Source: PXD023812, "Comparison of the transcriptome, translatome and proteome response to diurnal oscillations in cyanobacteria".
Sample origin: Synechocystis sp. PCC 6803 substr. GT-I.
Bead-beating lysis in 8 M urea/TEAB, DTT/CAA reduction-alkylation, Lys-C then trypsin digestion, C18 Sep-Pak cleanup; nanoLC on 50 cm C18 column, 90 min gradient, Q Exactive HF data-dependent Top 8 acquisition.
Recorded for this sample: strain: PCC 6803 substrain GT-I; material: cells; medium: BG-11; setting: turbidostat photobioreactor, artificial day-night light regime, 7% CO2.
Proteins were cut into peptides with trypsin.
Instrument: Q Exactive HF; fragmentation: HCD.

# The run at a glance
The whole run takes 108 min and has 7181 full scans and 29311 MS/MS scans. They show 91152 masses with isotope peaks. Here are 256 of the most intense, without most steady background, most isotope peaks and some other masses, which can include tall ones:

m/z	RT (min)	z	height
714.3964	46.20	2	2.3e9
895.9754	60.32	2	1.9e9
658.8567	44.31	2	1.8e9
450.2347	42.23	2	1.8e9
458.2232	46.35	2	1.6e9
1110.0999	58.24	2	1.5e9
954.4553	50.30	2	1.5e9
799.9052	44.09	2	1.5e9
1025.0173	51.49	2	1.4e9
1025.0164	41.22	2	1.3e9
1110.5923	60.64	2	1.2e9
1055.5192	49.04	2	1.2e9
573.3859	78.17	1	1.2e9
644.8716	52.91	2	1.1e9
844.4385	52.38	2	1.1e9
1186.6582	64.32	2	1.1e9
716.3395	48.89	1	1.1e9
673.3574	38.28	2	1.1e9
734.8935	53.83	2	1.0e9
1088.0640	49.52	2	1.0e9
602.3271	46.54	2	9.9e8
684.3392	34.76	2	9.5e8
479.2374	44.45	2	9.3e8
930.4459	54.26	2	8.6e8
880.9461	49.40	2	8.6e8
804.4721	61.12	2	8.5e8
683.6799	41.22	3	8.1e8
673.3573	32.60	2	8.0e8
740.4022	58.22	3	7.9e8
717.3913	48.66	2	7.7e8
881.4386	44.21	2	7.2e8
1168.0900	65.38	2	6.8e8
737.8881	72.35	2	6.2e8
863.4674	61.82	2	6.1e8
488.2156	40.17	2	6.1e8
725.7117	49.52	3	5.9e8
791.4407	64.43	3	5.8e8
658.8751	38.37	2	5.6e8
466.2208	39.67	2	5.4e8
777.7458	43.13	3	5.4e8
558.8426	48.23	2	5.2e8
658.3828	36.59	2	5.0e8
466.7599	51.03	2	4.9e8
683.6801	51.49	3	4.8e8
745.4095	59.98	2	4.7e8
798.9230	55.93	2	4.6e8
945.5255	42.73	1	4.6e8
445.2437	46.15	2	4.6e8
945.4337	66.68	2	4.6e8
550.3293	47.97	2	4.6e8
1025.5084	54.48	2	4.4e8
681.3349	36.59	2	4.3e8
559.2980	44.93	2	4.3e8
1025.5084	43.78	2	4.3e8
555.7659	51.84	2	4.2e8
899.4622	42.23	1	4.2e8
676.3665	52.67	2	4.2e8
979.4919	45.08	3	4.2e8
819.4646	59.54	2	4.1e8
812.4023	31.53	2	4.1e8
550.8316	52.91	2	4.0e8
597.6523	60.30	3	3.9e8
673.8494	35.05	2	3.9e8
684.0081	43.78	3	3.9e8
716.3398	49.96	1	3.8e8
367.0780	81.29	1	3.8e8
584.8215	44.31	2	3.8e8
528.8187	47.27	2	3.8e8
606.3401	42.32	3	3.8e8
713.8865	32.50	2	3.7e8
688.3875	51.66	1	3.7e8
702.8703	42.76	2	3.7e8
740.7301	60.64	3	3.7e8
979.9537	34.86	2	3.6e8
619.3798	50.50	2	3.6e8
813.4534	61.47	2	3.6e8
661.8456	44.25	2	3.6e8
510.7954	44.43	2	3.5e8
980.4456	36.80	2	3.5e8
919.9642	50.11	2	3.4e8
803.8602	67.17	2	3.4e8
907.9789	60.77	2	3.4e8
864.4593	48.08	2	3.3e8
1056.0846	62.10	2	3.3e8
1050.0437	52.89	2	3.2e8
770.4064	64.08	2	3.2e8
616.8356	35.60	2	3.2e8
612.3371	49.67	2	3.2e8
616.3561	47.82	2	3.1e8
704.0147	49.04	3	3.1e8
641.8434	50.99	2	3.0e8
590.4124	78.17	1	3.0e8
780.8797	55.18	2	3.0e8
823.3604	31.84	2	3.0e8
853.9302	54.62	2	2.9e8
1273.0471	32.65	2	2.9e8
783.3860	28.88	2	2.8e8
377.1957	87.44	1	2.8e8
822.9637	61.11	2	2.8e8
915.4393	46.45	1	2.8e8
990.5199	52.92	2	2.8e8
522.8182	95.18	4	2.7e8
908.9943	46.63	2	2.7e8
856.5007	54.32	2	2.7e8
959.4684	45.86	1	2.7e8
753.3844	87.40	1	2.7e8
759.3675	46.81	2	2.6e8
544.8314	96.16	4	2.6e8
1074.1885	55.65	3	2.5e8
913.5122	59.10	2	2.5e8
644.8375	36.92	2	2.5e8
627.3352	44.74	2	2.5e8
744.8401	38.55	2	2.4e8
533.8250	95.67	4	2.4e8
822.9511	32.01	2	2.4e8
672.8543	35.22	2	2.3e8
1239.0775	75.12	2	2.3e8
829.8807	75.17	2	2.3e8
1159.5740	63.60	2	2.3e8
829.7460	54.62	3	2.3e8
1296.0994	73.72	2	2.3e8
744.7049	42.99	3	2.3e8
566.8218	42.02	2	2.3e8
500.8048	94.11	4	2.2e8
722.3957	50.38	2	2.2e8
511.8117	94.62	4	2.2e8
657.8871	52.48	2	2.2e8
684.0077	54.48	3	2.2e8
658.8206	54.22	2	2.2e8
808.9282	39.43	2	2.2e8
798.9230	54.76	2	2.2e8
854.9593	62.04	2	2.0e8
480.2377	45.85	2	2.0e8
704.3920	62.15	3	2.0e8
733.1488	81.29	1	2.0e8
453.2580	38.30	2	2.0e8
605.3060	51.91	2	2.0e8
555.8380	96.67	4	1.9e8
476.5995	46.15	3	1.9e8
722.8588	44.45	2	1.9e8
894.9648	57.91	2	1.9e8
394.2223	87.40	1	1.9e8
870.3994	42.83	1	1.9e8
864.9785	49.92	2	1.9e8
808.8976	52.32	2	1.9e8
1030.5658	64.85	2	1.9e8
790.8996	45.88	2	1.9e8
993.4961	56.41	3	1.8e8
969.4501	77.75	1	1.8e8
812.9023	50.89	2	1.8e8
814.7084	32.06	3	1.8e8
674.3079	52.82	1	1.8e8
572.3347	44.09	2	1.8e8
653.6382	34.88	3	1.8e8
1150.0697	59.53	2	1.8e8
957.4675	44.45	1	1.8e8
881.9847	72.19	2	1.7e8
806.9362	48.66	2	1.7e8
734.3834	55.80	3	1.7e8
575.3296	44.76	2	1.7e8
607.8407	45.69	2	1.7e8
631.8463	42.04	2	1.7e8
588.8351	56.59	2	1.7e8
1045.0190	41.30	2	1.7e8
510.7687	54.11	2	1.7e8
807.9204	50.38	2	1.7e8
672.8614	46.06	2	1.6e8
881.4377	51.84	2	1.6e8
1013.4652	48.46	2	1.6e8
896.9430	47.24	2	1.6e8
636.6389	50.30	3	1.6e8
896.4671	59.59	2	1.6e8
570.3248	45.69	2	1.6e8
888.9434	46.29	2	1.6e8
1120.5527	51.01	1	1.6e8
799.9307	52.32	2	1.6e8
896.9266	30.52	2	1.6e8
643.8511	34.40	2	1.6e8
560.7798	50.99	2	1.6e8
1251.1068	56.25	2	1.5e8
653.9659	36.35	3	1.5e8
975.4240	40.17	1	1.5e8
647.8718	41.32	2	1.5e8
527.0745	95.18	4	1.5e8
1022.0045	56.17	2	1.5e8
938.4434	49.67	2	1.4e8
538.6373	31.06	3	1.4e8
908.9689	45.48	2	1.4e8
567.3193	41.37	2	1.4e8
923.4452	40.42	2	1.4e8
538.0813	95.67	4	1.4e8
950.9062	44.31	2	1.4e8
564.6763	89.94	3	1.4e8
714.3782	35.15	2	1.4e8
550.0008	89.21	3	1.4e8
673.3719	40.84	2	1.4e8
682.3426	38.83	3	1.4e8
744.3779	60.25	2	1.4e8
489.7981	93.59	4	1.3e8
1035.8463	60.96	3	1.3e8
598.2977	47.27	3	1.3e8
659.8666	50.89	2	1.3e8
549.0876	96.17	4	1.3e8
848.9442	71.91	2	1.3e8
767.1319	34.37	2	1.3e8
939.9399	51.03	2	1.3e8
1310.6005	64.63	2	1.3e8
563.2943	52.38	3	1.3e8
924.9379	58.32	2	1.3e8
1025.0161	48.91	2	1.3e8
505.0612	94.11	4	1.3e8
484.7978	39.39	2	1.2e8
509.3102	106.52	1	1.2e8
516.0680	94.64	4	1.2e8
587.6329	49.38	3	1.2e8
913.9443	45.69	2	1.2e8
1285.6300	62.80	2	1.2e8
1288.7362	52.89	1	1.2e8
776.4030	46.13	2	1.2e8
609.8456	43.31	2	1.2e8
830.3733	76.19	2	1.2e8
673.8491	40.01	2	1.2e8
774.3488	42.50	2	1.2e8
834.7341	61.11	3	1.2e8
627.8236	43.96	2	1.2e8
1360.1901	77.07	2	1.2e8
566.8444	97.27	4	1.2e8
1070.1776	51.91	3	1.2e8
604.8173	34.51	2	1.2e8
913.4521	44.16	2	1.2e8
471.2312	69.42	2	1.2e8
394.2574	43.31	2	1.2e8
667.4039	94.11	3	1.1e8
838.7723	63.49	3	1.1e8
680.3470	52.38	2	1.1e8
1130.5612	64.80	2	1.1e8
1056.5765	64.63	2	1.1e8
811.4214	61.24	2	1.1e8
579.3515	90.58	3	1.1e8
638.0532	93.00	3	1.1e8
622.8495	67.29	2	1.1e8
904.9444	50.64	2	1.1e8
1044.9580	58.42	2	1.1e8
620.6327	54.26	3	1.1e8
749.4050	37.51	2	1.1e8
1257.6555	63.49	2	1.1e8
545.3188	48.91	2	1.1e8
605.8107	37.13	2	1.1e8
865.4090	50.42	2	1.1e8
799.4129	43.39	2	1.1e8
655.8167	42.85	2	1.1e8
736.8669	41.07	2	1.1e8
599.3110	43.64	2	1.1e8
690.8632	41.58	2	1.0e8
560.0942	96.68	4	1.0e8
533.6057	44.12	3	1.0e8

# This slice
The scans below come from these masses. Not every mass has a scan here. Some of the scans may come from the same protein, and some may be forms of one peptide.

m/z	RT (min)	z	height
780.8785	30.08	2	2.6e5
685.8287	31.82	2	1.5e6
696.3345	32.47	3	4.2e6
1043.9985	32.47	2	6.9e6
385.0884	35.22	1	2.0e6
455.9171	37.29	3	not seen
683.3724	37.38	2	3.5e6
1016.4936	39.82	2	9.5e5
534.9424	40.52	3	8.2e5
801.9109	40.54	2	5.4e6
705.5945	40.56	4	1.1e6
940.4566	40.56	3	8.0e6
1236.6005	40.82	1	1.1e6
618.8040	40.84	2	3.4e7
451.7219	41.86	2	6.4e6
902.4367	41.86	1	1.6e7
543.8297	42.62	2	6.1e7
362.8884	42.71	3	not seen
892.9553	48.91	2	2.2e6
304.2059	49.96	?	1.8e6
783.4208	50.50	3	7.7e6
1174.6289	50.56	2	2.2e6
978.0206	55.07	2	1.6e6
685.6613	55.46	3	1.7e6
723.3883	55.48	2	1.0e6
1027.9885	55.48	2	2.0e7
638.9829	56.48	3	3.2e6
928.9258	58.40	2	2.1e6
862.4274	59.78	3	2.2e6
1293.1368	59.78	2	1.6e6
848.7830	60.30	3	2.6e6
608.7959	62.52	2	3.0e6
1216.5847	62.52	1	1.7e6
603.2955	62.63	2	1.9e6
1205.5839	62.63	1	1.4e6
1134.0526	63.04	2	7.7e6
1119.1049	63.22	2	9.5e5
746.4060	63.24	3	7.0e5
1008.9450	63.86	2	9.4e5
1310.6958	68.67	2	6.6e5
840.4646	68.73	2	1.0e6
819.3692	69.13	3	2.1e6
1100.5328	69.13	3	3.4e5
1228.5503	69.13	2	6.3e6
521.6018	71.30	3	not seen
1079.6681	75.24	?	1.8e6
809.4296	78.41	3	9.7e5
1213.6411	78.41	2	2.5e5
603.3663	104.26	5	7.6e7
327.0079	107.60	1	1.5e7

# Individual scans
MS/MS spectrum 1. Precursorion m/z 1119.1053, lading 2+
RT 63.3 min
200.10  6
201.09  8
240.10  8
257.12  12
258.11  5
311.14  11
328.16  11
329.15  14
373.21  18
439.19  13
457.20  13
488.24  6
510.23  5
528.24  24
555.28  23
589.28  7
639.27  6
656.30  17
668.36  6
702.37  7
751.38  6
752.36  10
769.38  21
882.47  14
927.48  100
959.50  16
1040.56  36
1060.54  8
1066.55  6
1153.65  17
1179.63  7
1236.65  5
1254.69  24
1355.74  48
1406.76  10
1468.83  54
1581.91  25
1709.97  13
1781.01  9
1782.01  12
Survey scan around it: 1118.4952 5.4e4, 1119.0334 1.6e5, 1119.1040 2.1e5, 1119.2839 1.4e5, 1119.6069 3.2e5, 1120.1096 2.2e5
Rank 1: AEQQAQILTTLLPQLTDPEK (prob. 99%)
Fragment assignments: {"y3+": 373.21, "y4+": 488.24, "y5+": 589.28, "y6+": 702.37, "y8+": 927.48, "y9+": 1040.56, "y10+": 1153.65, "y11+": 1254.69, "y12+": 1355.74, "y13+": 1468.83, "y14+": 1581.91, "y15+": 1709.97, "y16+": 1781.01, "b2+": 201.09, "b3+": 329.15, "b4+": 457.20, "b5+": 528.24, "b6+": 656.30, "b7+": 769.38, "b8+": 882.47, "b3-H2O+": 311.14, "b4-H2O+": 439.19, "b5-H2O+": 510.23, "b6-NH3+": 639.27, "b7-H2O+": 751.38, "b7-NH3+": 752.36, "b10-H2O+": 1066.55, "b11-H2O+": 1179.63, "int QA": 200.10, "int EQ-H2O": 240.10, "int QQ": 257.12, "int EQ": 258.11, "int QQA": 328.16, "int PQLTD": 555.28, "y16+ M+1": 1782.01}

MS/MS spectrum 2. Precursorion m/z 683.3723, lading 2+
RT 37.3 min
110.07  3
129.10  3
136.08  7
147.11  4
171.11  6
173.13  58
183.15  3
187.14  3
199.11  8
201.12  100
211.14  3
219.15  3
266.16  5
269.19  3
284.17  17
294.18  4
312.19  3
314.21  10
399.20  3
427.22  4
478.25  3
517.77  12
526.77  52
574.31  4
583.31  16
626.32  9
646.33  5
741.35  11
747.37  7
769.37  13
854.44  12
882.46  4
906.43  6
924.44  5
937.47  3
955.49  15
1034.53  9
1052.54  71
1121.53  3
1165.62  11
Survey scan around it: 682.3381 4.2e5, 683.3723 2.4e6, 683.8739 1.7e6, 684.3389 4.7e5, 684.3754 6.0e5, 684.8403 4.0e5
Rank 1: TVLPTIDNLDHK (prob. 99%)
Fragment assignments: {"y1+": 147.11, "y2+": 284.17, "y3+": 399.20, "y5+": 626.32, "y6+": 741.35, "y7+": 854.44, "y8+": 955.49, "y8++": 478.25, "y9+": 1052.54, "y9++": 526.77, "y10+": 1165.62, "y10++": 583.31, "b2+": 201.12, "b3+": 314.21, "y1-H2O+": 129.10, "y2-H2O+": 266.16, "y8-H2O+": 937.47, "y9-H2O+": 1034.53, "y9-H2O++": 517.77, "y10-H2O++": 574.31, "a2+": 173.13, "int PT-CO": 171.11, "int LP-CO": 183.15, "int PT": 199.11, "int LP": 211.14, "int LPT-H2O": 294.18, "int LPT": 312.19, "int PTID": 427.22, "immonium H": 110.07}

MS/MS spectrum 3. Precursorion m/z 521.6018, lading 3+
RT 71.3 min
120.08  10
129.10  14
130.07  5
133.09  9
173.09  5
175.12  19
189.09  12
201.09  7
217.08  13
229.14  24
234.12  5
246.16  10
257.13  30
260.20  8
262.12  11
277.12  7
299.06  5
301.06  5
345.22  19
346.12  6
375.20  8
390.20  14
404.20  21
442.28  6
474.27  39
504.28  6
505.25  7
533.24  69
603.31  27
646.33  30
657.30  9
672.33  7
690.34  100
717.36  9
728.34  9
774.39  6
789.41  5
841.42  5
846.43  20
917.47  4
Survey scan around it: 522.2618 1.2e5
Rank 1: [Delta:H(2)C(2)]-VMFELAGVSEEVAR (prob. 90%)
Fragment assignments: {"y1+": 175.12, "y2+": 246.16, "y3+": 345.22, "y4+": 474.27, "y5+": 603.31, "y6+": 690.34, "y7+": 789.41, "y8+": 846.43, "y9+": 917.47, "b2+": 257.13, "b3+": 404.20, "b4+": 533.24, "b5+": 646.33, "b6+": 717.36, "b7+": 774.39, "y6-H2O+": 672.33, "a2+": 229.14, "a4+": 505.25, "int SE-CO": 189.09, "int SE": 217.08, "int FE": 277.12, "int SEE": 346.12, "int FEL": 390.20, "immonium F": 120.08}

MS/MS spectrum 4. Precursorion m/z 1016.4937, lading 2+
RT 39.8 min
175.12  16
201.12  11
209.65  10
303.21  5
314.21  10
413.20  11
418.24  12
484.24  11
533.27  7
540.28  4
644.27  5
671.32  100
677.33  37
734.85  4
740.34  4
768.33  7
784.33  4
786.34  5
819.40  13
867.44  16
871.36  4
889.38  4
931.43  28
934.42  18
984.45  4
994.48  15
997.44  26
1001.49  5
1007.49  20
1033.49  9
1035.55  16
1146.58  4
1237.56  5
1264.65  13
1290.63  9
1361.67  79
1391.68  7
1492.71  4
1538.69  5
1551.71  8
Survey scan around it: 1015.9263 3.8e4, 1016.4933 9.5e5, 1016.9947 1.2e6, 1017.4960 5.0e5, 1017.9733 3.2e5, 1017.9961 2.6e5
Rank 1: unknown

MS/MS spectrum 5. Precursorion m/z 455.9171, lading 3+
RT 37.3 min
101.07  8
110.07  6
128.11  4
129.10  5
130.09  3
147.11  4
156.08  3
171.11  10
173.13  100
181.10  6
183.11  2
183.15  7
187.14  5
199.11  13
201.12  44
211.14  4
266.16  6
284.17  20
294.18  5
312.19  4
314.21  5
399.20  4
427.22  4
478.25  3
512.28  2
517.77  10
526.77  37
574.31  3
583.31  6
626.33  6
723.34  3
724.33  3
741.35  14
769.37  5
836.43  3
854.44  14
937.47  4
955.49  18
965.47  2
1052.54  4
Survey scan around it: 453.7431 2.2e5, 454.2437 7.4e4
Same neutral mass as scan 2, at another charge and at about the same time. Recurring here: scan 2's y5+, y6+, y7+, y8+, y8++, y9+, y9++ and y10++.
Rank 1: TVLPTIDNLDHK (prob. 99%)
Fragment assignments: {"y1+": 147.11, "y2+": 284.17, "y3+": 399.20, "y4+": 512.28, "y5+": 626.33, "y6+": 741.35, "y7+": 854.44, "y8+": 955.49, "y8++": 478.25, "y9+": 1052.54, "y9++": 526.77, "y10++": 583.31, "b2+": 201.12, "b3+": 314.21, "y1-H2O+": 129.10, "y1-NH3+": 130.09, "y2-H2O+": 266.16, "y6-H2O+": 723.34, "y6-NH3+": 724.33, "y7-H2O+": 836.43, "y8-H2O+": 937.47, "y9-H2O++": 517.77, "y10-H2O++": 574.31, "b2-H2O+": 183.11, "a2+": 173.13, "int PT-CO": 171.11, "int PT-H2O": 181.10, "int LP-CO": 183.15, "int PT": 199.11, "int LP": 211.14, "int LPT-H2O": 294.18, "int LPT": 312.19, "int PTID": 427.22, "immonium H": 110.07}

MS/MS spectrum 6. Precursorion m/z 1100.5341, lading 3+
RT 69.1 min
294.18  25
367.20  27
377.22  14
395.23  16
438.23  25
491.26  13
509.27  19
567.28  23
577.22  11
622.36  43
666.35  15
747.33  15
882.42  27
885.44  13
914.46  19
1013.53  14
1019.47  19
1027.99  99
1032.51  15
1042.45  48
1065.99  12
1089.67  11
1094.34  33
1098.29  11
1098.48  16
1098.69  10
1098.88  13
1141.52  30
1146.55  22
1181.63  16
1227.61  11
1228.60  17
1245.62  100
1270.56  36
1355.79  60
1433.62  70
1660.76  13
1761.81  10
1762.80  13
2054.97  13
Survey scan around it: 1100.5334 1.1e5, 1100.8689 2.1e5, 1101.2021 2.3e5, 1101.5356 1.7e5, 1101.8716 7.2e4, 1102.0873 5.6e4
Rank 1: ILDEM[Oxidation]GPLFNVPPVTNIYEVC[Carbamidomethyl]SEVEAYGK (prob. 99%)
Fragment assignments: {"y3+": 367.20, "y4+": 438.23, "y5+": 567.28, "y6+": 666.35, "y8+": 882.42, "y9+": 1042.45, "y10+": 1141.52, "y11+": 1270.56, "y12+": 1433.62, "y14+": 1660.76, "y15+": 1761.81, "y18+": 2054.97, "y18++": 1027.99, "b8+": 885.44, "b9+": 1032.51, "b10+": 1146.55, "b11+": 1245.62, "y18-NH3++": 1019.47, "b11-CH4SO+": 1181.63, "b11-H2O+": 1227.61, "b11-NH3+": 1228.60, "int VPP": 294.18, "int PPVT": 395.23, "int PPVTN": 509.27, "int PPVTNI": 622.36, "y15+ M+1": 1762.80}

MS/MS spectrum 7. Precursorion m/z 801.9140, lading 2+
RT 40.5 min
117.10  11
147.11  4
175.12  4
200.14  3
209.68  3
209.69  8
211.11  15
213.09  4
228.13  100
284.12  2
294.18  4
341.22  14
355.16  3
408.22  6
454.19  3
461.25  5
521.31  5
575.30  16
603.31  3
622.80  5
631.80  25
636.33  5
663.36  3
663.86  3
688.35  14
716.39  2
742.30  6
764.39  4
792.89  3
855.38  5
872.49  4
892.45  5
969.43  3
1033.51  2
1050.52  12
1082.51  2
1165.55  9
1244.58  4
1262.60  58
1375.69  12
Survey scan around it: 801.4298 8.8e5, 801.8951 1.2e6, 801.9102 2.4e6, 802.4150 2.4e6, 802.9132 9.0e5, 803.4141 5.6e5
Rank 1: VQLPDGTQQDINFK (prob. 90%)
Fragment assignments: {"y1+": 147.11, "y2+": 294.18, "y3+": 408.22, "y4+": 521.31, "y5+": 636.33, "y6+": 764.39, "y7+": 892.45, "y9+": 1050.52, "y10+": 1165.55, "y11+": 1262.60, "y11++": 631.80, "y12+": 1375.69, "y12++": 688.35, "b2+": 228.13, "b3+": 341.22, "b10+": 1082.51, "y11-H2O+": 1244.58, "y11-H2O++": 622.80, "b2-NH3+": 211.11, "a2+": 200.14, "int PD": 213.09}

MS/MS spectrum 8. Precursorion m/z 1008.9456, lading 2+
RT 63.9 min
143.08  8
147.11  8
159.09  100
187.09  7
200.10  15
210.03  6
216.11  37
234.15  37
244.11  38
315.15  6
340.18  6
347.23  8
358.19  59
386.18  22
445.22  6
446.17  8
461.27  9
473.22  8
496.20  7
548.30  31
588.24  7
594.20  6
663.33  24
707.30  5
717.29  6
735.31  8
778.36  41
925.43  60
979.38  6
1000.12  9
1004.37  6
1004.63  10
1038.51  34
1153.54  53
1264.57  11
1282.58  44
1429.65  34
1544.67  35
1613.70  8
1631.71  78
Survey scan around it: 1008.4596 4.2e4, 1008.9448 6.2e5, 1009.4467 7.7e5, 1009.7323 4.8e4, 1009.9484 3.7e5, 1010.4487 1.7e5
Rank 1: AAGWSDFEDLFDDSNISK (prob. 99%)
Fragment assignments: {"y1+": 147.11, "y2+": 234.15, "y3+": 347.23, "y4+": 461.27, "y5+": 548.30, "y6+": 663.33, "y7+": 778.36, "y8+": 925.43, "y9+": 1038.51, "y10+": 1153.54, "y11+": 1282.58, "y12+": 1429.65, "y13+": 1544.67, "y14+": 1631.71, "b2+": 143.08, "b3+": 200.10, "b4+": 386.18, "b5+": 473.22, "b6+": 588.24, "b7+": 735.31, "b9+": 979.38, "y11-H2O+": 1264.57, "y14-H2O+": 1613.70, "b7-H2O+": 717.29, "a4+": 358.19, "a5+": 445.22, "int GW-CO": 216.11, "int GW": 244.11, "int AGW": 315.15, "int GWSD": 446.17, "immonium W": 159.09}

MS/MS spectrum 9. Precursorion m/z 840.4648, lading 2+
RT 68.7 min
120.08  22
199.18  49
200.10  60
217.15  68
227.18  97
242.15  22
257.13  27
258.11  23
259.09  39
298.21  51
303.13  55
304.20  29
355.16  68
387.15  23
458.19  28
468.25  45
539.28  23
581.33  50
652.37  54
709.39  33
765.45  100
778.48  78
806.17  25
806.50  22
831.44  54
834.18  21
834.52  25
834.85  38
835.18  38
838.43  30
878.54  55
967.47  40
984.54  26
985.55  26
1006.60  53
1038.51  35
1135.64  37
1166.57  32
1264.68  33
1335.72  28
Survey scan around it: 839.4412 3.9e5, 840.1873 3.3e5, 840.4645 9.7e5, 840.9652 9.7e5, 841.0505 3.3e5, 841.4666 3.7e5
Rank 1: LLAPEQILQEEAQVV (prob. 99%)
Fragment assignments: {"y2+": 217.15, "b2+": 227.18, "b3+": 298.21, "b6+": 652.37, "b7+": 765.45, "b8+": 878.54, "b9+": 1006.60, "b10+": 1135.64, "b11+": 1264.68, "b12+": 1335.72, "a2+": 199.18, "int PEQ": 355.16, "int QEE": 387.15, "int QEEA": 458.19, "int PEQI": 468.25, "int PEQIL": 581.33, "int PEQILQ": 709.39}

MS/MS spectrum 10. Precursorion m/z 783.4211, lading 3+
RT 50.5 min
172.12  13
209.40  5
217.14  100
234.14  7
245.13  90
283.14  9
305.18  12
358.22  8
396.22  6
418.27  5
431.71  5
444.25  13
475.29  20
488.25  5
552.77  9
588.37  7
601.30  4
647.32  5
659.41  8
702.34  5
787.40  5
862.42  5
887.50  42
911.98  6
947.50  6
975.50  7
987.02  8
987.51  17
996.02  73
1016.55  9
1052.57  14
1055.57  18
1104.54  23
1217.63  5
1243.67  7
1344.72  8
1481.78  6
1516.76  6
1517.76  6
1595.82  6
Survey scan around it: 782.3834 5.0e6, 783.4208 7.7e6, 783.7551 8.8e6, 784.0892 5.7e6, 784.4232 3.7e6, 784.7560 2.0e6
Rank 1: MIIPANINHTNLEPMAIGIASK (prob. 99%)
Fragment assignments: {"y2+": 234.14, "y3+": 305.18, "y4+": 418.27, "y5+": 475.29, "y6+": 588.37, "y7+": 659.41, "y9+": 887.50, "y9++": 444.25, "y10+": 1016.55, "y12+": 1243.67, "y13+": 1344.72, "y14+": 1481.78, "y15+": 1595.82, "y17++": 911.98, "y18++": 947.50, "y19++": 996.02, "y20++": 1052.57, "b2+": 245.13, "b3+": 358.22, "y19-H2O++": 987.02, "b9-NH3+": 987.51, "a2+": 217.14, "int PAN": 283.14, "int IPAN": 396.22, "int PANINH": 647.32}

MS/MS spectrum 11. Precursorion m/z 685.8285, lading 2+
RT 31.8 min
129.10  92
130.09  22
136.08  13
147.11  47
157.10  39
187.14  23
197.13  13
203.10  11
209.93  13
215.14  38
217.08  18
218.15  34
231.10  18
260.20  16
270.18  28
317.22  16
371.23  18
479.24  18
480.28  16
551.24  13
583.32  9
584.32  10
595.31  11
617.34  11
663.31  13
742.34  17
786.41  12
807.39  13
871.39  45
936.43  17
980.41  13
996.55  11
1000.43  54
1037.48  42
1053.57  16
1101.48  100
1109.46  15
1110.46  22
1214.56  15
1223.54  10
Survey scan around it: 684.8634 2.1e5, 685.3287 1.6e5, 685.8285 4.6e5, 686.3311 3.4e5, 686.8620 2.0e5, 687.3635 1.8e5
Rank 1: GVITEEM[Oxidation]DYVAK (prob. 99%)
Fragment assignments: {"y1+": 147.11, "y2+": 218.15, "y3+": 317.22, "y4+": 480.28, "y5+": 595.31, "y6+": 742.34, "y7+": 871.39, "y8+": 1000.43, "y9+": 1101.48, "y9++": 551.24, "y10+": 1214.56, "b2+": 157.10, "b3+": 270.18, "b4+": 371.23, "y1-NH3+": 130.09, "y7-CH4SO+": 807.39, "y8-CH4SO+": 936.43, "y9-CH4SO+": 1037.48, "a2+": 129.10, "int IT-CO": 187.14, "int IT-H2O": 197.13, "int TE-CO": 203.10, "int IT": 215.14, "int TE": 231.10, "immonium Y": 136.08}

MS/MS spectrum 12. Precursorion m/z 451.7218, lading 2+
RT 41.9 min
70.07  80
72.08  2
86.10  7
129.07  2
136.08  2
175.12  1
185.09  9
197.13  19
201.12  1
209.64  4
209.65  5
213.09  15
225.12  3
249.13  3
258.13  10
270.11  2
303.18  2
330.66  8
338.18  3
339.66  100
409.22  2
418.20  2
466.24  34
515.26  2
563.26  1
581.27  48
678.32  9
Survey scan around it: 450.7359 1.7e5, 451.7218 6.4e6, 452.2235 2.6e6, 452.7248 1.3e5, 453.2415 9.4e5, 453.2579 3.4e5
Rank 1: [Gln->pyro-Glu]-QLPDGARY (prob. 99%)
Fragment assignments: {"y2+": 338.18, "y3+": 409.22, "y4+": 466.24, "y5+": 581.27, "y6+": 678.32, "y6++": 339.66, "b2+": 225.12, "y5-H2O+": 563.26, "y6-H2O++": 330.66, "a2+": 197.13, "int GA": 129.07, "int PD-CO": 185.09, "int PD": 213.09, "int PDG": 270.11, "immonium P": 70.07, "immonium L/I": 86.10, "immonium Y": 136.08}

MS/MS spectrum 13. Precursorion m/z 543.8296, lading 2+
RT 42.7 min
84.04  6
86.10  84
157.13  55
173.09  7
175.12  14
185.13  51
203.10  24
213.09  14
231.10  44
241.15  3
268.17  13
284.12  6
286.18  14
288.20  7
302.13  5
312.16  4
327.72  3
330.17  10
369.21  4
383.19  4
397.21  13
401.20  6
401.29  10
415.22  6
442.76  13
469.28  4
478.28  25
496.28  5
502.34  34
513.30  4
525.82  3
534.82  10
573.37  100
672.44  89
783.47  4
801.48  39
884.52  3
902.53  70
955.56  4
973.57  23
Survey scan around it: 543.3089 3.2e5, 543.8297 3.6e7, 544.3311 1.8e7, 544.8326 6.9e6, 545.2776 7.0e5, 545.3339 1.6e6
Rank 1: LATEVATILR (prob. 99%)
Fragment assignments: {"y1+": 175.12, "y2+": 288.20, "y3+": 401.29, "y4+": 502.34, "y5+": 573.37, "y6+": 672.44, "y7+": 801.48, "y8+": 902.53, "y9+": 973.57, "b2+": 185.13, "b3+": 286.18, "b4+": 415.22, "y6-H2O++": 327.72, "y7-H2O+": 783.47, "y8-H2O+": 884.52, "y8-H2O++": 442.76, "y9-H2O+": 955.56, "y9-H2O++": 478.28, "b3-H2O+": 268.17, "b4-H2O+": 397.21, "b5-H2O+": 496.28, "a2+": 157.13, "p-H2O++": 534.82, "int AT": 173.09, "int TE-CO": 203.10, "int TE-H2O": 213.09, "int TE": 231.10, "int ATE-H2O": 284.12, "int ATE": 302.13, "int TEV-H2O": 312.16, "int TEV": 330.17, "int ATEV": 401.20, "immonium E-H2O": 84.04, "immonium L/I": 86.10}

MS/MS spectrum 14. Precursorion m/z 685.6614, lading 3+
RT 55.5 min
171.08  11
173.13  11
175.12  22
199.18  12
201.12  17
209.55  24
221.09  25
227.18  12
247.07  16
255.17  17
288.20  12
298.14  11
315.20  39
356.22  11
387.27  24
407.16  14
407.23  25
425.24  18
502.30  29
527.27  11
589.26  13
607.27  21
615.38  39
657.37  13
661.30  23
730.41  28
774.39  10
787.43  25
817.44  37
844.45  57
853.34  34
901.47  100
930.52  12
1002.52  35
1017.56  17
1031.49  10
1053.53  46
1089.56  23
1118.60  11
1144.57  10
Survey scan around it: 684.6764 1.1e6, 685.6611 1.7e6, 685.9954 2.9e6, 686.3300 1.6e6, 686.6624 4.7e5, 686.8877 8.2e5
Rank 1: YGADTVMDLSTGGGDLDVIR (prob. 99%)
Fragment assignments: {"y1+": 175.12, "y2+": 288.20, "y3+": 387.27, "y4+": 502.30, "y5+": 615.38, "y6+": 730.41, "y7+": 787.43, "y8+": 844.45, "y9+": 901.47, "y10+": 1002.52, "y11+": 1089.56, "y15++": 774.39, "b2+": 221.09, "b4+": 407.16, "b6+": 607.27, "b8+": 853.34, "b6-H2O+": 589.26, "int TV-CO": 173.13, "int TV": 201.12, "int MD": 247.07}

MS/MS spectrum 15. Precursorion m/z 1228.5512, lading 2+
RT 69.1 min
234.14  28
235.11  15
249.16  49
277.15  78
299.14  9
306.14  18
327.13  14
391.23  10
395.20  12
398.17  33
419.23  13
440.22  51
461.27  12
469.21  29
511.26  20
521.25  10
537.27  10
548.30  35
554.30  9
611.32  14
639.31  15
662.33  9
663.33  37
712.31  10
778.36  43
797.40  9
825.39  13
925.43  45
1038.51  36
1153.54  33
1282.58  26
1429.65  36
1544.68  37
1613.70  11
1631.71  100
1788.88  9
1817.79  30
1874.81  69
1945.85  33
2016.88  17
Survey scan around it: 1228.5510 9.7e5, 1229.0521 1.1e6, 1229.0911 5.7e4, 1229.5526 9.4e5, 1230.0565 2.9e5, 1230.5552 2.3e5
Relative to scan 8, the neutral mass is about 439.21 Da heavier. The peaks in common include scan 8's y7+, y8+, y9+, y10+, y11+, y12+, y13+ and y14+. Moved by the same mass: that scan's b3+ to 639.31 (b6+ here), b4+ to 825.39 (b7+ here).
Rank 1: IYYAAGWSDFEDLFDDSNISK (prob. 99%)
Fragment assignments: {"y2+": 234.14, "y4+": 461.27, "y5+": 548.30, "y6+": 663.33, "y7+": 778.36, "y8+": 925.43, "y9+": 1038.51, "y10+": 1153.54, "y11+": 1282.58, "y12+": 1429.65, "y13+": 1544.68, "y14+": 1631.71, "y15+": 1817.79, "y16+": 1874.81, "y17+": 1945.85, "y18+": 2016.88, "b2+": 277.15, "b3+": 440.22, "b4+": 511.26, "b6+": 639.31, "b7+": 825.39, "y14-H2O+": 1613.70, "a2+": 249.16, "a6+": 611.32, "a7+": 797.40, "int YA": 235.11, "int YY-CO": 299.14, "int YAA": 306.14, "int YY": 327.13, "int YYA": 398.17, "int YYAA": 469.21}

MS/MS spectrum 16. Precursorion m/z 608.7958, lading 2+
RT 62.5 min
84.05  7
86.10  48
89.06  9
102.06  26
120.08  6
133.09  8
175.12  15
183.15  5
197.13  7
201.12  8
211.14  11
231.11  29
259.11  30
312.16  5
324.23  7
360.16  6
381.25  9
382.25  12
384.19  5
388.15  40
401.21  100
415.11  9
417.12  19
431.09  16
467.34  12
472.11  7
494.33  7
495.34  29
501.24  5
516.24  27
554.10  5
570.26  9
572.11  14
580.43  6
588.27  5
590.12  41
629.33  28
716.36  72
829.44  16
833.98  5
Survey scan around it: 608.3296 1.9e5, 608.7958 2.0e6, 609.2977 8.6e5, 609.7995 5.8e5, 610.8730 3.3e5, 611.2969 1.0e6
Rank 1: [Gln->pyro-Glu]-QFELSLDPER (prob. 99%)
Fragment assignments: {"y1+": 175.12, "y3+": 401.21, "y4+": 516.24, "y5+": 629.33, "y6+": 716.36, "y7+": 829.44, "b2+": 259.11, "b3+": 388.15, "b4+": 501.24, "b5+": 588.27, "y3-NH3+": 384.19, "b5-H2O+": 570.26, "a1+": 84.05, "a2+": 231.11, "a3+": 360.16, "int LS": 201.12, "immonium L/I": 86.10, "immonium E": 102.06, "immonium F": 120.08}

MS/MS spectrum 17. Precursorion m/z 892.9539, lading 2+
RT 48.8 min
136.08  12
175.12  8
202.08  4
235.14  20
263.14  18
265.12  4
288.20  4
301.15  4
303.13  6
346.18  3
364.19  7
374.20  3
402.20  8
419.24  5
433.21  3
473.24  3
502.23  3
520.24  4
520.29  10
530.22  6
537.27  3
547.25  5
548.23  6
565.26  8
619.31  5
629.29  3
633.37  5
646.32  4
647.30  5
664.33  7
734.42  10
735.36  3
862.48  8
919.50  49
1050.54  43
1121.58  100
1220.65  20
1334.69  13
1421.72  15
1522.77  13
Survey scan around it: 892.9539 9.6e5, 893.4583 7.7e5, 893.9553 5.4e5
Rank 1: VYTSNVAMGQTLTMLR (prob. 99%)
Fragment assignments: {"y1+": 175.12, "y2+": 288.20, "y3+": 419.24, "y4+": 520.29, "y5+": 633.37, "y6+": 734.42, "y7+": 862.48, "y8+": 919.50, "y9+": 1050.54, "y10+": 1121.58, "y11+": 1220.65, "y12+": 1334.69, "y13+": 1421.72, "y14+": 1522.77, "b2+": 263.14, "b3+": 364.19, "b5+": 565.26, "b6+": 664.33, "b7+": 735.36, "b3-H2O+": 346.18, "b4-H2O+": 433.21, "b5-H2O+": 547.25, "b5-NH3+": 548.23, "b6-H2O+": 646.32, "b6-NH3+": 647.30, "a2+": 235.14, "a5+": 537.27, "int SN": 202.08, "int YT": 265.12, "int SNV": 301.15, "int TSN": 303.13, "int TSNV": 402.20, "immonium Y": 136.08}

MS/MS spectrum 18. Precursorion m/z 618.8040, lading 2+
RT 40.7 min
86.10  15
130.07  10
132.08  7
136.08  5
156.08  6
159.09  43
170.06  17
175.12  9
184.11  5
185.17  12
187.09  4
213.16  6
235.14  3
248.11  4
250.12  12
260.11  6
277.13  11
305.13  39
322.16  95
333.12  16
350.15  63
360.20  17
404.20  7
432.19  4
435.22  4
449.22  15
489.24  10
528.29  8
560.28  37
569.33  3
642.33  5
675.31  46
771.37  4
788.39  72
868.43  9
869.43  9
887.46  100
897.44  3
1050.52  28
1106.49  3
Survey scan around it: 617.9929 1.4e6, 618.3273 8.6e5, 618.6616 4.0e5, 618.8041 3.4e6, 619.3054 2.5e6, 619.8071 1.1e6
Rank 1: WYVIDAEGQR (prob. 99%)
Fragment assignments: {"y1+": 175.12, "y3+": 360.20, "y4+": 489.24, "y5+": 560.28, "y6+": 675.31, "y7+": 788.39, "y8+": 887.46, "y9+": 1050.52, "b2+": 350.15, "b3+": 449.22, "a2+": 322.16, "immonium L/I": 86.10, "immonium Y": 136.08, "immonium W": 159.09}
Probably co-isolated: VLEGAVLVSDPENPQQR, 3+, precursor 617.66. Ions: b2+ 213.16, y4+ 528.29, b6+ 569.33, y5+ 642.33, y6+ 771.37, y7+ 868.43

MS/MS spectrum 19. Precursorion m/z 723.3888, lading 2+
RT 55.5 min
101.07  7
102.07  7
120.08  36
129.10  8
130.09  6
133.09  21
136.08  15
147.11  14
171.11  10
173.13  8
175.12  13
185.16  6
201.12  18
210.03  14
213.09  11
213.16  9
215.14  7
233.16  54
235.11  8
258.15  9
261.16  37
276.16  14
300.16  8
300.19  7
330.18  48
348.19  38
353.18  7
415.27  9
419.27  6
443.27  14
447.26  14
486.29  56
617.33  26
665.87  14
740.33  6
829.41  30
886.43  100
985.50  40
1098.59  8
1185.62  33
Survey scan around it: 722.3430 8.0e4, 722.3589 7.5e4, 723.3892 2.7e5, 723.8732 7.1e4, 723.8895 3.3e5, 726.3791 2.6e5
Rank 1: IFSLVGPDMPLEK (prob. 99%)
Fragment assignments: {"y1+": 147.11, "y2+": 276.16, "y4+": 486.29, "y5+": 617.33, "y7+": 829.41, "y8+": 886.43, "y9+": 985.50, "y10+": 1098.59, "y11+": 1185.62, "b2+": 261.16, "b3+": 348.19, "y1-H2O+": 129.10, "y1-NH3+": 130.09, "y2-H2O+": 258.15, "b3-H2O+": 330.18, "b4-H2O+": 443.27, "a2+": 233.16, "int SL-CO": 173.13, "int LV-CO": 185.16, "int SL": 201.12, "int PD": 213.09, "int LV": 213.16, "int FS": 235.11, "int SLV": 300.19, "int FSLV": 447.26, "immonium F": 120.08}

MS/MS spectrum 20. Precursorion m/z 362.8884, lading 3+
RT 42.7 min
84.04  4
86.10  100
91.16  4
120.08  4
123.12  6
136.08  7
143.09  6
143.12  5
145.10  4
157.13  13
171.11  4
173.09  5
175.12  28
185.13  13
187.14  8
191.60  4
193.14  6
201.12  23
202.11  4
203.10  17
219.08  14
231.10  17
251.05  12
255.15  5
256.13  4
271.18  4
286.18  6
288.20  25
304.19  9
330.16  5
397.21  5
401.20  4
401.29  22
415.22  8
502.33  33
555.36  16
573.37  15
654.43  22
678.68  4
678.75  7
Same neutral mass as scan 13, in a different charge state and at about the same time. The peaks in common include scan 13's b2+, b3+, b4+, y1+, y2+, y3+, y4+ and y5+.
Rank 1: LATEVATILR (prob. 99%)
Fragment assignments: {"y1+": 175.12, "y2+": 288.20, "y3+": 401.29, "y4+": 502.33, "y5+": 573.37, "b2+": 185.13, "b3+": 286.18, "b4+": 415.22, "y2-NH3+": 271.18, "y5-H2O+": 555.36, "y6-H2O+": 654.43, "b4-H2O+": 397.21, "a2+": 157.13, "int VA-CO": 143.12, "int AT-CO": 145.10, "int VA": 171.11, "int AT": 173.09, "int TE-CO": 203.10, "int TE": 231.10, "int TEV": 330.16, "int ATEV": 401.20, "immonium E-H2O": 84.04, "immonium L/I": 86.10}

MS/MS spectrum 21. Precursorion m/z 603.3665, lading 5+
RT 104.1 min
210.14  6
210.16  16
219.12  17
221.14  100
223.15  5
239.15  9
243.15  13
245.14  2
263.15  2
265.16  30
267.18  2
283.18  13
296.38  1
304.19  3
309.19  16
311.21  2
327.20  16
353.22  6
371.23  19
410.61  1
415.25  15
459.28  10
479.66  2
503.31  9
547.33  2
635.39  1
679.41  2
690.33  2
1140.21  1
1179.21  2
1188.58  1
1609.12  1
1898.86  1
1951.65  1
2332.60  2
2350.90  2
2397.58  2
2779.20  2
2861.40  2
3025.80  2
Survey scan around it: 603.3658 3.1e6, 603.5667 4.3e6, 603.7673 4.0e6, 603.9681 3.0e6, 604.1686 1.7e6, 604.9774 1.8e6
Rank 1: no confident match

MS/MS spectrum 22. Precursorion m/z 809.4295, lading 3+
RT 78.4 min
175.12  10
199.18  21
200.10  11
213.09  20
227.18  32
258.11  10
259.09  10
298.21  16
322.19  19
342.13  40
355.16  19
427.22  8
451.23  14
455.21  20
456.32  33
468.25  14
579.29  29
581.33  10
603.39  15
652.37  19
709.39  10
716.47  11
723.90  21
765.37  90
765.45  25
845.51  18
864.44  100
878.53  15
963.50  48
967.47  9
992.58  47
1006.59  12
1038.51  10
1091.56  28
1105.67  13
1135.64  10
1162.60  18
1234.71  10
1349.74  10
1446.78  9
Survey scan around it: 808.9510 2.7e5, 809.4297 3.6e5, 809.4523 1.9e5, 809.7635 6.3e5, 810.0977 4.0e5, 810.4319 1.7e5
Relative to scan 9, this peptide measures about 746.35 Da heavier. Recurring here: scan 9's b2+, b3+, b6+, b7+, b8+, b9+ and b10+. Moved by the same mass: that scan's y2+ to 963.50 (y7+ here).
Rank 1: LLAPEQILQEEAQVVWQEFR (prob. 99%)
Fragment assignments: {"y1+": 175.12, "y2+": 322.19, "y3+": 451.23, "y4+": 579.29, "y5+": 765.37, "y6+": 864.44, "y7+": 963.50, "y8+": 1091.56, "y9+": 1162.60, "b2+": 227.18, "b3+": 298.21, "b6+": 652.37, "b7+": 765.45, "b8+": 878.53, "b9+": 1006.59, "b10+": 1135.64, "a2+": 199.18, "int AQ": 200.10, "int EQ": 258.11, "int EE": 259.09, "int PEQ": 355.16, "int PEQI": 468.25, "int PEQIL": 581.33, "int PEQILQ": 709.39}
Probably co-isolated: GIPDEIFELFPVLK, 2+, precursor 808.95. Ions: y4+ 456.32, y5+ 603.39, y6+ 716.47, y7+ 845.51, y8+ 992.58, y9+ 1105.67, y10+ 1234.71, y11+ 1349.74, y12+ 1446.78

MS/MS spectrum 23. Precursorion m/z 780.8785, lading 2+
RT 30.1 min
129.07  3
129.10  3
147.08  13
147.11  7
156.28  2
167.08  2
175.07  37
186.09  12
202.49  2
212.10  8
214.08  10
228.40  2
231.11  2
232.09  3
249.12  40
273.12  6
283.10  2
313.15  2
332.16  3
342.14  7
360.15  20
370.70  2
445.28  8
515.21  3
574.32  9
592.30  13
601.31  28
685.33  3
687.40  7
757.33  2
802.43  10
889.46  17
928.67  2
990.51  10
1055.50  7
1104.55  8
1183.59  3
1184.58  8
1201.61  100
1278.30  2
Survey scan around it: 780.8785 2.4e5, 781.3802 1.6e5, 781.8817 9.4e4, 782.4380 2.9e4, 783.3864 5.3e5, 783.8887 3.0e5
Rank 1: SSGQPNTSDIEANIK (prob. 99%)
Fragment assignments: {"y1+": 147.11, "y4+": 445.28, "y5+": 574.32, "y6+": 687.40, "y7+": 802.43, "y8+": 889.46, "y9+": 990.51, "y10+": 1104.55, "y11+": 1201.61, "y11++": 601.31, "b2+": 175.07, "b3+": 232.09, "b4+": 360.15, "y1-H2O+": 129.10, "y11-H2O+": 1183.59, "y11-NH3+": 1184.58, "y11-H2O++": 592.30, "y13-NH3++": 685.33, "b3-H2O+": 214.08, "b4-H2O+": 342.14, "a2+": 147.08, "a4+": 332.16, "int GQ": 186.09, "int PN": 212.10, "int SGQ": 273.12, "int PNT": 313.15, "int PNTSD": 515.21}

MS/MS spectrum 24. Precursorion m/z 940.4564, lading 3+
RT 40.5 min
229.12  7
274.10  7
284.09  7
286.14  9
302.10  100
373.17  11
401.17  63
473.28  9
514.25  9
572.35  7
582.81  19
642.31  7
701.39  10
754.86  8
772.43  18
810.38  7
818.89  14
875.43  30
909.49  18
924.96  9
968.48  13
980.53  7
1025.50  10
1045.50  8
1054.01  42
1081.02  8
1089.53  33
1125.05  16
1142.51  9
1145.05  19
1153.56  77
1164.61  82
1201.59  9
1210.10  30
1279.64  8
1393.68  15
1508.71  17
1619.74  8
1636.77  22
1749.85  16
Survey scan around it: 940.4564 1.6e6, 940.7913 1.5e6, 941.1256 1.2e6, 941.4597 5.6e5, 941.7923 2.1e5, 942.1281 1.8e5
Rank 1: DGEVIGAAGNSVIQDNDPSAHAEVNAIR (prob. 99%)
Fragment assignments: {"y4+": 473.28, "y5+": 572.35, "y6+": 701.39, "y7+": 772.43, "y8+": 909.49, "y9+": 980.53, "y11+": 1164.61, "y11++": 582.81, "y12+": 1279.64, "y13+": 1393.68, "y14+": 1508.71, "y14++": 754.86, "y15+": 1636.77, "y15++": 818.89, "y16+": 1749.85, "y16++": 875.43, "y17++": 924.96, "y18++": 968.48, "y19++": 1025.50, "y20++": 1054.01, "y21++": 1089.53, "y22++": 1125.05, "y23++": 1153.56, "y24++": 1210.10, "b3+": 302.10, "b4+": 401.17, "b5+": 514.25, "b7+": 642.31, "y15-NH3+": 1619.74, "y15-NH3++": 810.38, "y20-NH3++": 1045.50, "y21-NH3++": 1081.02, "y23-NH3++": 1145.05, "y24-NH3++": 1201.59, "b3-H2O+": 284.09, "a3+": 274.10, "a4+": 373.17, "int EV": 229.12, "int GEV": 286.14}

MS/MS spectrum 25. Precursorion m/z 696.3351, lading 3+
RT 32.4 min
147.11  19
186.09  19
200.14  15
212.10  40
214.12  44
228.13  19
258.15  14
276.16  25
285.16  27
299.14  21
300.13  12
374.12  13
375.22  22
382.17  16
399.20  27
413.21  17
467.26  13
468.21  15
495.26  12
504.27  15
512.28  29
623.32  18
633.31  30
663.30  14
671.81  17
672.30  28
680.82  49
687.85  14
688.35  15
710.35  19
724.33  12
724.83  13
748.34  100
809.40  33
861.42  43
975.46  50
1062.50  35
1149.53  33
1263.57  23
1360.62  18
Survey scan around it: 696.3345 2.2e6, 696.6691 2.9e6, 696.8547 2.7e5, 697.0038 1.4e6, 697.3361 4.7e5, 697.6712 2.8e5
Rank 1: VNANIGASPNSSNIDEEVEK (prob. 99%)
Fragment assignments: {"y1+": 147.11, "y2+": 276.16, "y3+": 375.22, "y4+": 504.27, "y5+": 633.31, "y6+": 748.34, "y7+": 861.42, "y8+": 975.46, "y9+": 1062.50, "y10+": 1149.53, "y11+": 1263.57, "y12+": 1360.62, "y12++": 680.82, "y13++": 724.33, "b2+": 214.12, "b3+": 285.16, "b4+": 399.20, "b5+": 512.28, "y2-H2O+": 258.15, "y12-H2O++": 671.81, "y12-NH3++": 672.30, "b4-NH3+": 382.17, "b5-NH3+": 495.26, "b7-NH3+": 623.32, "b8-NH3+": 710.35, "int NA": 186.09, "int NI-CO": 200.14, "int PN": 212.10, "int NI": 228.13, "int SPN": 299.14, "int NAN": 300.13, "int DEE": 374.12, "int NANI": 413.21, "y13++ M+1": 724.83}

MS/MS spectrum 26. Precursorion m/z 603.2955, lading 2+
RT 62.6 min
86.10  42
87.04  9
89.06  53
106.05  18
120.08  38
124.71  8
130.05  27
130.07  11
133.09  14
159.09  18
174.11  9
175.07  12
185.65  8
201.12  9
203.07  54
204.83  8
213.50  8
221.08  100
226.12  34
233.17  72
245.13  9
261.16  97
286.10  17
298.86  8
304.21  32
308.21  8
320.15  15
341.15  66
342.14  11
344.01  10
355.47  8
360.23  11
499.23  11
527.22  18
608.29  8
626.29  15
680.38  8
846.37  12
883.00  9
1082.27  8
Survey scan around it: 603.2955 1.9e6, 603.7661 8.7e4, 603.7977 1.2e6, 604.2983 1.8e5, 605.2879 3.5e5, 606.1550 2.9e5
Rank 1: FLVPQDWVN[Deamidated]S (prob. 99%)
Fragment assignments: {"y1+": 106.05, "y2+": 221.08, "y3+": 320.15, "y7+": 846.37, "b2+": 261.16, "b3+": 360.23, "y2-H2O+": 203.07, "a2+": 233.17, "int PQ": 226.12, "int PQD": 341.15, "int PQDW": 527.22, "int PQDWV": 626.29, "immonium L/I": 86.10, "immonium F": 120.08, "immonium W": 159.09}

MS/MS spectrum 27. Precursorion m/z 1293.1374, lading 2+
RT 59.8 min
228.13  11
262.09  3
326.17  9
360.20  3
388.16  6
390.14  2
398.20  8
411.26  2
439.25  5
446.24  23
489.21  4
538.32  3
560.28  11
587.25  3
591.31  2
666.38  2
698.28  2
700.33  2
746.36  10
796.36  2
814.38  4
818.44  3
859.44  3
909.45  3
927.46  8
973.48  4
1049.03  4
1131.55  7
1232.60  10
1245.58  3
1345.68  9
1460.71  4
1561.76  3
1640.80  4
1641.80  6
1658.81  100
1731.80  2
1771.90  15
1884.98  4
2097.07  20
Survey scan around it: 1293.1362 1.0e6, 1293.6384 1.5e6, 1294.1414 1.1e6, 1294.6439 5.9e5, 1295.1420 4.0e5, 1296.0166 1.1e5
Rank 1: VQC[Carbamidomethyl]TPDLLPTDITGTNIWNPSSR (prob. 99%)
Fragment assignments: {"y4+": 446.24, "y5+": 560.28, "y6+": 746.36, "y7+": 859.44, "y8+": 973.48, "y10+": 1131.55, "y11+": 1232.60, "y12+": 1345.68, "y13+": 1460.71, "y14+": 1561.76, "y15+": 1658.81, "y16+": 1771.90, "y17+": 1884.98, "y19+": 2097.07, "y19++": 1049.03, "b2+": 228.13, "b3+": 388.16, "b4+": 489.21, "b7+": 814.38, "b8+": 927.46, "y15-H2O+": 1640.80, "y15-NH3+": 1641.80, "b7-H2O+": 796.36, "b8-H2O+": 909.45, "int C[Carbamidomethyl]T": 262.09, "int PDL": 326.17, "int QC[Carbamidomethyl]T": 390.14, "int PDLL": 439.25}

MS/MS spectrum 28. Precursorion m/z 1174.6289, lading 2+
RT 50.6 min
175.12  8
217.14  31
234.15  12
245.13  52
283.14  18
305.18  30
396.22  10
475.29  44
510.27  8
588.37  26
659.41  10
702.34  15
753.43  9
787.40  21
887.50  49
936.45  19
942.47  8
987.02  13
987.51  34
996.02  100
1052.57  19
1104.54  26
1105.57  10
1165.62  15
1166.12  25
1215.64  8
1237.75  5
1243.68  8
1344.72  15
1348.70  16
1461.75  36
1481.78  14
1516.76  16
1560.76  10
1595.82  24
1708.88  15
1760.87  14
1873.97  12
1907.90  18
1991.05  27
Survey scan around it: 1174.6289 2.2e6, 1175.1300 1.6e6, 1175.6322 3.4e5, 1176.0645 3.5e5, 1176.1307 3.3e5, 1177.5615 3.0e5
Same neutral mass as scan 10, at another charge and at about the same time. Recurring here: that scan's y7+, y9+, y12+, y13+, y14+, y15+, y19++ and y20++.
Rank 1: MIIPANINHTNLEPMAIGIASK (prob. 99%)
Fragment assignments: {"y2+": 234.15, "y3+": 305.18, "y5+": 475.29, "y6+": 588.37, "y7+": 659.41, "y9+": 887.50, "y12+": 1243.68, "y13+": 1344.72, "y14+": 1481.78, "y15+": 1595.82, "y19+": 1991.05, "y19++": 996.02, "y20++": 1052.57, "b2+": 245.13, "b7+": 753.43, "b13+": 1461.75, "b16+": 1760.87, "b17+": 1873.97, "y19-H2O++": 987.02, "b9-NH3+": 987.51, "a2+": 217.14, "p-H2O++": 1165.62, "p-NH3++": 1166.12, "int PAN": 283.14, "int IPAN": 396.22, "int PANIN": 510.27}

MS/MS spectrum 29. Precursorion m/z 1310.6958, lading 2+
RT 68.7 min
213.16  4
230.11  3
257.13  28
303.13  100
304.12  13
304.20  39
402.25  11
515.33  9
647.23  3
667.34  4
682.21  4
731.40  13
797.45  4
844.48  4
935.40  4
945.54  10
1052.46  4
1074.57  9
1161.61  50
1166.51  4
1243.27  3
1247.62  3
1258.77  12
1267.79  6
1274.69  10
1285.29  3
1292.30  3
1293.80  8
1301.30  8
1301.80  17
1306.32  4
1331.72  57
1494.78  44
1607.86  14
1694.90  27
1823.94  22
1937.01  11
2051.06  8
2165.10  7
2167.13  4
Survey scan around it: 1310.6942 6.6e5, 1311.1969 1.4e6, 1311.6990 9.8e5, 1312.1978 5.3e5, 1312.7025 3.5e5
Rank 1: LVATANNLESLYGISETLSELQVR (prob. 99%)
Fragment assignments: {"y3+": 402.25, "y4+": 515.33, "y6+": 731.40, "y7+": 844.48, "y8+": 945.54, "y9+": 1074.57, "y10+": 1161.61, "y11+": 1274.69, "y12+": 1331.72, "y13+": 1494.78, "y14+": 1607.86, "y15+": 1694.90, "y16+": 1823.94, "y17+": 1937.01, "y18+": 2051.06, "y19+": 2165.10, "b2+": 213.16, "b8+": 797.45, "b7-NH3+": 667.34}

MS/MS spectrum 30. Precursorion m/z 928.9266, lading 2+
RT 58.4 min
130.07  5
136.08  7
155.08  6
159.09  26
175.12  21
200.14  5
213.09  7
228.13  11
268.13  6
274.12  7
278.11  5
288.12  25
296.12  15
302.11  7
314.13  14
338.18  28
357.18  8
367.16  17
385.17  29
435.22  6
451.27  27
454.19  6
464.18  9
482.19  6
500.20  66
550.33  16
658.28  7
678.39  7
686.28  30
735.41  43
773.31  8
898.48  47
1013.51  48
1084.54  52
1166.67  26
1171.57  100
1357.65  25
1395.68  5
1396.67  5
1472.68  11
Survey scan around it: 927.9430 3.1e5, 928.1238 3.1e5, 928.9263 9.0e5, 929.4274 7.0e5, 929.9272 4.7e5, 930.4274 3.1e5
Rank 1: [Gln->pyro-Glu]-QTTADWSADYGQVLYR (prob. 99%)
Fragment assignments: {"y1+": 175.12, "y2+": 338.18, "y3+": 451.27, "y4+": 550.33, "y5+": 678.39, "y6+": 735.41, "y7+": 898.48, "y8+": 1013.51, "y9+": 1084.54, "y10+": 1171.57, "y11+": 1357.65, "y12+": 1472.68, "b2+": 213.09, "b3+": 314.13, "b4+": 385.17, "b5+": 500.20, "b6+": 686.28, "b7+": 773.31, "b3-H2O+": 296.12, "b4-H2O+": 367.16, "b5-H2O+": 482.19, "a4+": 357.18, "a6+": 658.28, "int QV-CO": 200.14, "int QV": 228.13, "int WS": 274.12, "int TAD": 288.12, "int DW": 302.11, "int DYGQ": 464.18, "immonium Y": 136.08, "immonium W": 159.09}

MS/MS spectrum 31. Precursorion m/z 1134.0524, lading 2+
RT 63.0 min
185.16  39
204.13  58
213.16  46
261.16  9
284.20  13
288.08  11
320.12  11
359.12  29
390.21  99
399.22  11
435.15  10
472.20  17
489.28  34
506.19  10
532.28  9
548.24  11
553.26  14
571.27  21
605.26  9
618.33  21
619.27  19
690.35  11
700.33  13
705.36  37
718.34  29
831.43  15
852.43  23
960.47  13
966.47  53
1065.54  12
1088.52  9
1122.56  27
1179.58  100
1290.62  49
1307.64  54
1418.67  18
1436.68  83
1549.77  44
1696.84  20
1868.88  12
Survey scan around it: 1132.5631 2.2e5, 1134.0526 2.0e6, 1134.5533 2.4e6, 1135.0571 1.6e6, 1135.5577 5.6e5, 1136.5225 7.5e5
Rank 1: VLADGDFLEQGGVNFSEVWGK (prob. 99%)
Fragment assignments: {"y2+": 204.13, "y3+": 390.21, "y4+": 489.28, "y5+": 618.33, "y6+": 705.36, "y7+": 852.43, "y8+": 966.47, "y9+": 1065.54, "y10+": 1122.56, "y11+": 1179.58, "y12+": 1307.64, "y13+": 1436.68, "y14+": 1549.77, "y15+": 1696.84, "y17+": 1868.88, "b2+": 213.16, "b3+": 284.20, "b4+": 399.22, "b6+": 571.27, "b7+": 718.34, "b8+": 831.43, "b9+": 960.47, "b10+": 1088.52, "y12-NH3+": 1290.62, "y13-H2O+": 1418.67, "b6-H2O+": 553.26, "b7-H2O+": 700.33, "a2+": 185.16, "a7+": 690.35, "int FL": 261.16, "int DGD": 288.08, "int GDF": 320.12, "int ADGD": 359.12, "int DGDF": 435.15}

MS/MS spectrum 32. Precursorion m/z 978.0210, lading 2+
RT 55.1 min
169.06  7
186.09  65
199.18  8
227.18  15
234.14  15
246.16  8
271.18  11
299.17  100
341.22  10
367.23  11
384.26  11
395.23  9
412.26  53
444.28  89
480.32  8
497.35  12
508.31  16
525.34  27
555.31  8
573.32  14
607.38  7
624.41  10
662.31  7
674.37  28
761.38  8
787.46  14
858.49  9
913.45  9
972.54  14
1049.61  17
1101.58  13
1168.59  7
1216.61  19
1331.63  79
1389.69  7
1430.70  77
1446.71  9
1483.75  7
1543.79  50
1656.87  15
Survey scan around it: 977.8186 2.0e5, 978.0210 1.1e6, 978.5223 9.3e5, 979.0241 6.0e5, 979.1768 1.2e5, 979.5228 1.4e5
Rank 1: ANILLVDDENALTEPLSK (prob. 99%)
Fragment assignments: {"y2+": 234.14, "y4+": 444.28, "y5+": 573.32, "y6+": 674.37, "y7+": 787.46, "y8+": 858.49, "y9+": 972.54, "y10+": 1101.58, "y11+": 1216.61, "y12+": 1331.63, "y13+": 1430.70, "y14+": 1543.79, "y15+": 1656.87, "b2+": 186.09, "b3+": 299.17, "b4+": 412.26, "b5+": 525.34, "b6+": 624.41, "b11+": 1168.59, "y5-H2O+": 555.31, "b2-NH3+": 169.06, "b4-NH3+": 395.23, "b5-NH3+": 508.31, "b6-NH3+": 607.38, "a3+": 271.18, "a4+": 384.26, "a5+": 497.35, "int IL-CO": 199.18, "int IL": 227.18, "int NIL": 341.22}
Probably co-isolated: DLEDLRDLGANSALGPSTETIVTEADAR, 3+, precursor 977.15. Ions: y2+ 246.16, y6+ 662.31, y7+ 761.38, y13+ 1389.69, y14+ 1446.71, b14+ 1483.75

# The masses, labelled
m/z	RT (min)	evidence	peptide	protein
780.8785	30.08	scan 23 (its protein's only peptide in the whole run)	SSGQPNTSDIEANIK	slr1513 (rests on one peptide)
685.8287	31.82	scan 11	GVITEEM[Oxidation]DYVAK	thiC
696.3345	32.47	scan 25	VNANIGASPNSSNIDEEVEK	thiC
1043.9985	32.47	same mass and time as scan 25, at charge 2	VNANIGASPNSSNIDEEVEK	thiC
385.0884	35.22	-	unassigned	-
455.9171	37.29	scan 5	TVLPTIDNLDHK	rplM
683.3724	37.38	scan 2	TVLPTIDNLDHK	rplM
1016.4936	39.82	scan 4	unassigned	-
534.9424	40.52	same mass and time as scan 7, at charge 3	VQLPDGTQQDINFK	Slr6044 protein (Q6YRW0)
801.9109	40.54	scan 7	VQLPDGTQQDINFK	Slr6044 protein (Q6YRW0)
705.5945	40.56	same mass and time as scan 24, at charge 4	DGEVIGAAGNSVIQDNDPSAHAEVNAIR	Sll0051 protein (Q55162)
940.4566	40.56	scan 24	DGEVIGAAGNSVIQDNDPSAHAEVNAIR	Sll0051 protein (Q55162)
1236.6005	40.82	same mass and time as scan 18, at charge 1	WYVIDAEGQR	rplM
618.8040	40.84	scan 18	WYVIDAEGQR	rplM
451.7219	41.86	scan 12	[Gln->pyro-Glu]-QLPDGARY	Sll0051 protein (Q55162)
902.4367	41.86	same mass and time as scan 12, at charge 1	[Gln->pyro-Glu]-QLPDGARY	Sll0051 protein (Q55162)
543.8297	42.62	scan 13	LATEVATILR	rplM
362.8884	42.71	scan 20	LATEVATILR	rplM
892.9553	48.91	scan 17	VYTSNVAMGQTLTMLR	Slr1617 protein (P72895)
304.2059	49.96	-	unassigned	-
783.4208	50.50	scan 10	MIIPANINHTNLEPMAIGIASK	thiC
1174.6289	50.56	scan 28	MIIPANINHTNLEPMAIGIASK	thiC
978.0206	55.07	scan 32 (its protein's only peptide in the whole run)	ANILLVDDENALTEPLSK	OmpR subfamily (P73404) (rests on one peptide)
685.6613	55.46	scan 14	YGADTVMDLSTGGGDLDVIR	thiC
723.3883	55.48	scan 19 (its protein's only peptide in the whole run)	IFSLVGPDMPLEK	slr1840 (rests on one peptide)
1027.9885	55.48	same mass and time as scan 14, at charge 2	YGADTVMDLSTGGGDLDVIR	thiC
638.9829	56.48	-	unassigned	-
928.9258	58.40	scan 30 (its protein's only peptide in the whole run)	[Gln->pyro-Glu]-QTTADWSADYGQVLYR	Slr0338 protein (Q55548) (rests on one peptide)
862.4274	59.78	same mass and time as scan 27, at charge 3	VQC[Carbamidomethyl]TPDLLPTDITGTNIWNPSSR	moxR
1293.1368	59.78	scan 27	VQC[Carbamidomethyl]TPDLLPTDITGTNIWNPSSR	moxR
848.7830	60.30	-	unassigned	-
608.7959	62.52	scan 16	[Gln->pyro-Glu]-QFELSLDPER	thiC
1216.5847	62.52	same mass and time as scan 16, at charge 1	[Gln->pyro-Glu]-QFELSLDPER	thiC
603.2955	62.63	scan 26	FLVPQDWVN[Deamidated]S	hemF
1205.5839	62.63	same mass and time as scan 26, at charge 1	FLVPQDWVN[Deamidated]S	hemF
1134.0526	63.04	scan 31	VLADGDFLEQGGVNFSEVWGK	hemF
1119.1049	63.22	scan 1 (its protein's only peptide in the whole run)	AEQQAQILTTLLPQLTDPEK	mrnC (rests on one peptide)
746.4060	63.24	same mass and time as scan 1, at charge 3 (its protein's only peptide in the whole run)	AEQQAQILTTLLPQLTDPEK	mrnC (rests on one peptide)
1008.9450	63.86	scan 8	AAGWSDFEDLFDDSNISK	Sll0051 protein (Q55162)
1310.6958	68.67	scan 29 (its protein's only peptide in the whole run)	LVATANNLESLYGISETLSELQVR	cbiT (rests on one peptide)
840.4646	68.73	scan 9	LLAPEQILQEEAQVV	Sll0051 protein (Q55162)
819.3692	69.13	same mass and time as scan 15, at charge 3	IYYAAGWSDFEDLFDDSNISK	Sll0051 protein (Q55162)
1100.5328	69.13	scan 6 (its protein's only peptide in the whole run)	ILDEM[Oxidation]GPLFNVPPVTNIYEVC[Carbamidomethyl]SEVEAYGK	Slr1437 protein (P73503) (rests on one peptide)
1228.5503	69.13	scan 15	IYYAAGWSDFEDLFDDSNISK	Sll0051 protein (Q55162)
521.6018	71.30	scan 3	[Delta:H(2)C(2)]-VMFELAGVSEEVAR	rplP
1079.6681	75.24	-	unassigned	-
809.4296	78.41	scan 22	LLAPEQILQEEAQVVWQEFR	Sll0051 protein (Q55162)
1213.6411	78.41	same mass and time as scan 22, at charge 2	LLAPEQILQEEAQVVWQEFR	Sll0051 protein (Q55162)
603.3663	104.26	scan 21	unassigned	-
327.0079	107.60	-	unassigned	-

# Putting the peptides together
- Scans 2, 5, 13, 18 and 20: 3 peptides of Large ribosomal subunit protein uL13 (rplM, P73294). These scans cover residues 4-25 and 29-38 of its 151 residues.
- Scans 8, 9, 12, 15, 22 and 24: 6 peptides of Sll0051 protein (sll0051, Q55162). These scans cover residues 37-64, 102-122 and 132-159 of its 159 residues.
- Scans 10, 11, 14, 16, 25 and 28: 5 peptides of Phosphomethylpyrimidine synthase (thiC, Q55894). These scans cover residues 24-35, 53-74, 77-96, 103-122 and 394-403 of its 459 residues.
- Scans 26 and 31: 2 peptides of Oxygen-dependent coproporphyrinogen-III oxidase (hemF, P72848). These scans cover residues 65-85 and 331-340 of its 340 residues.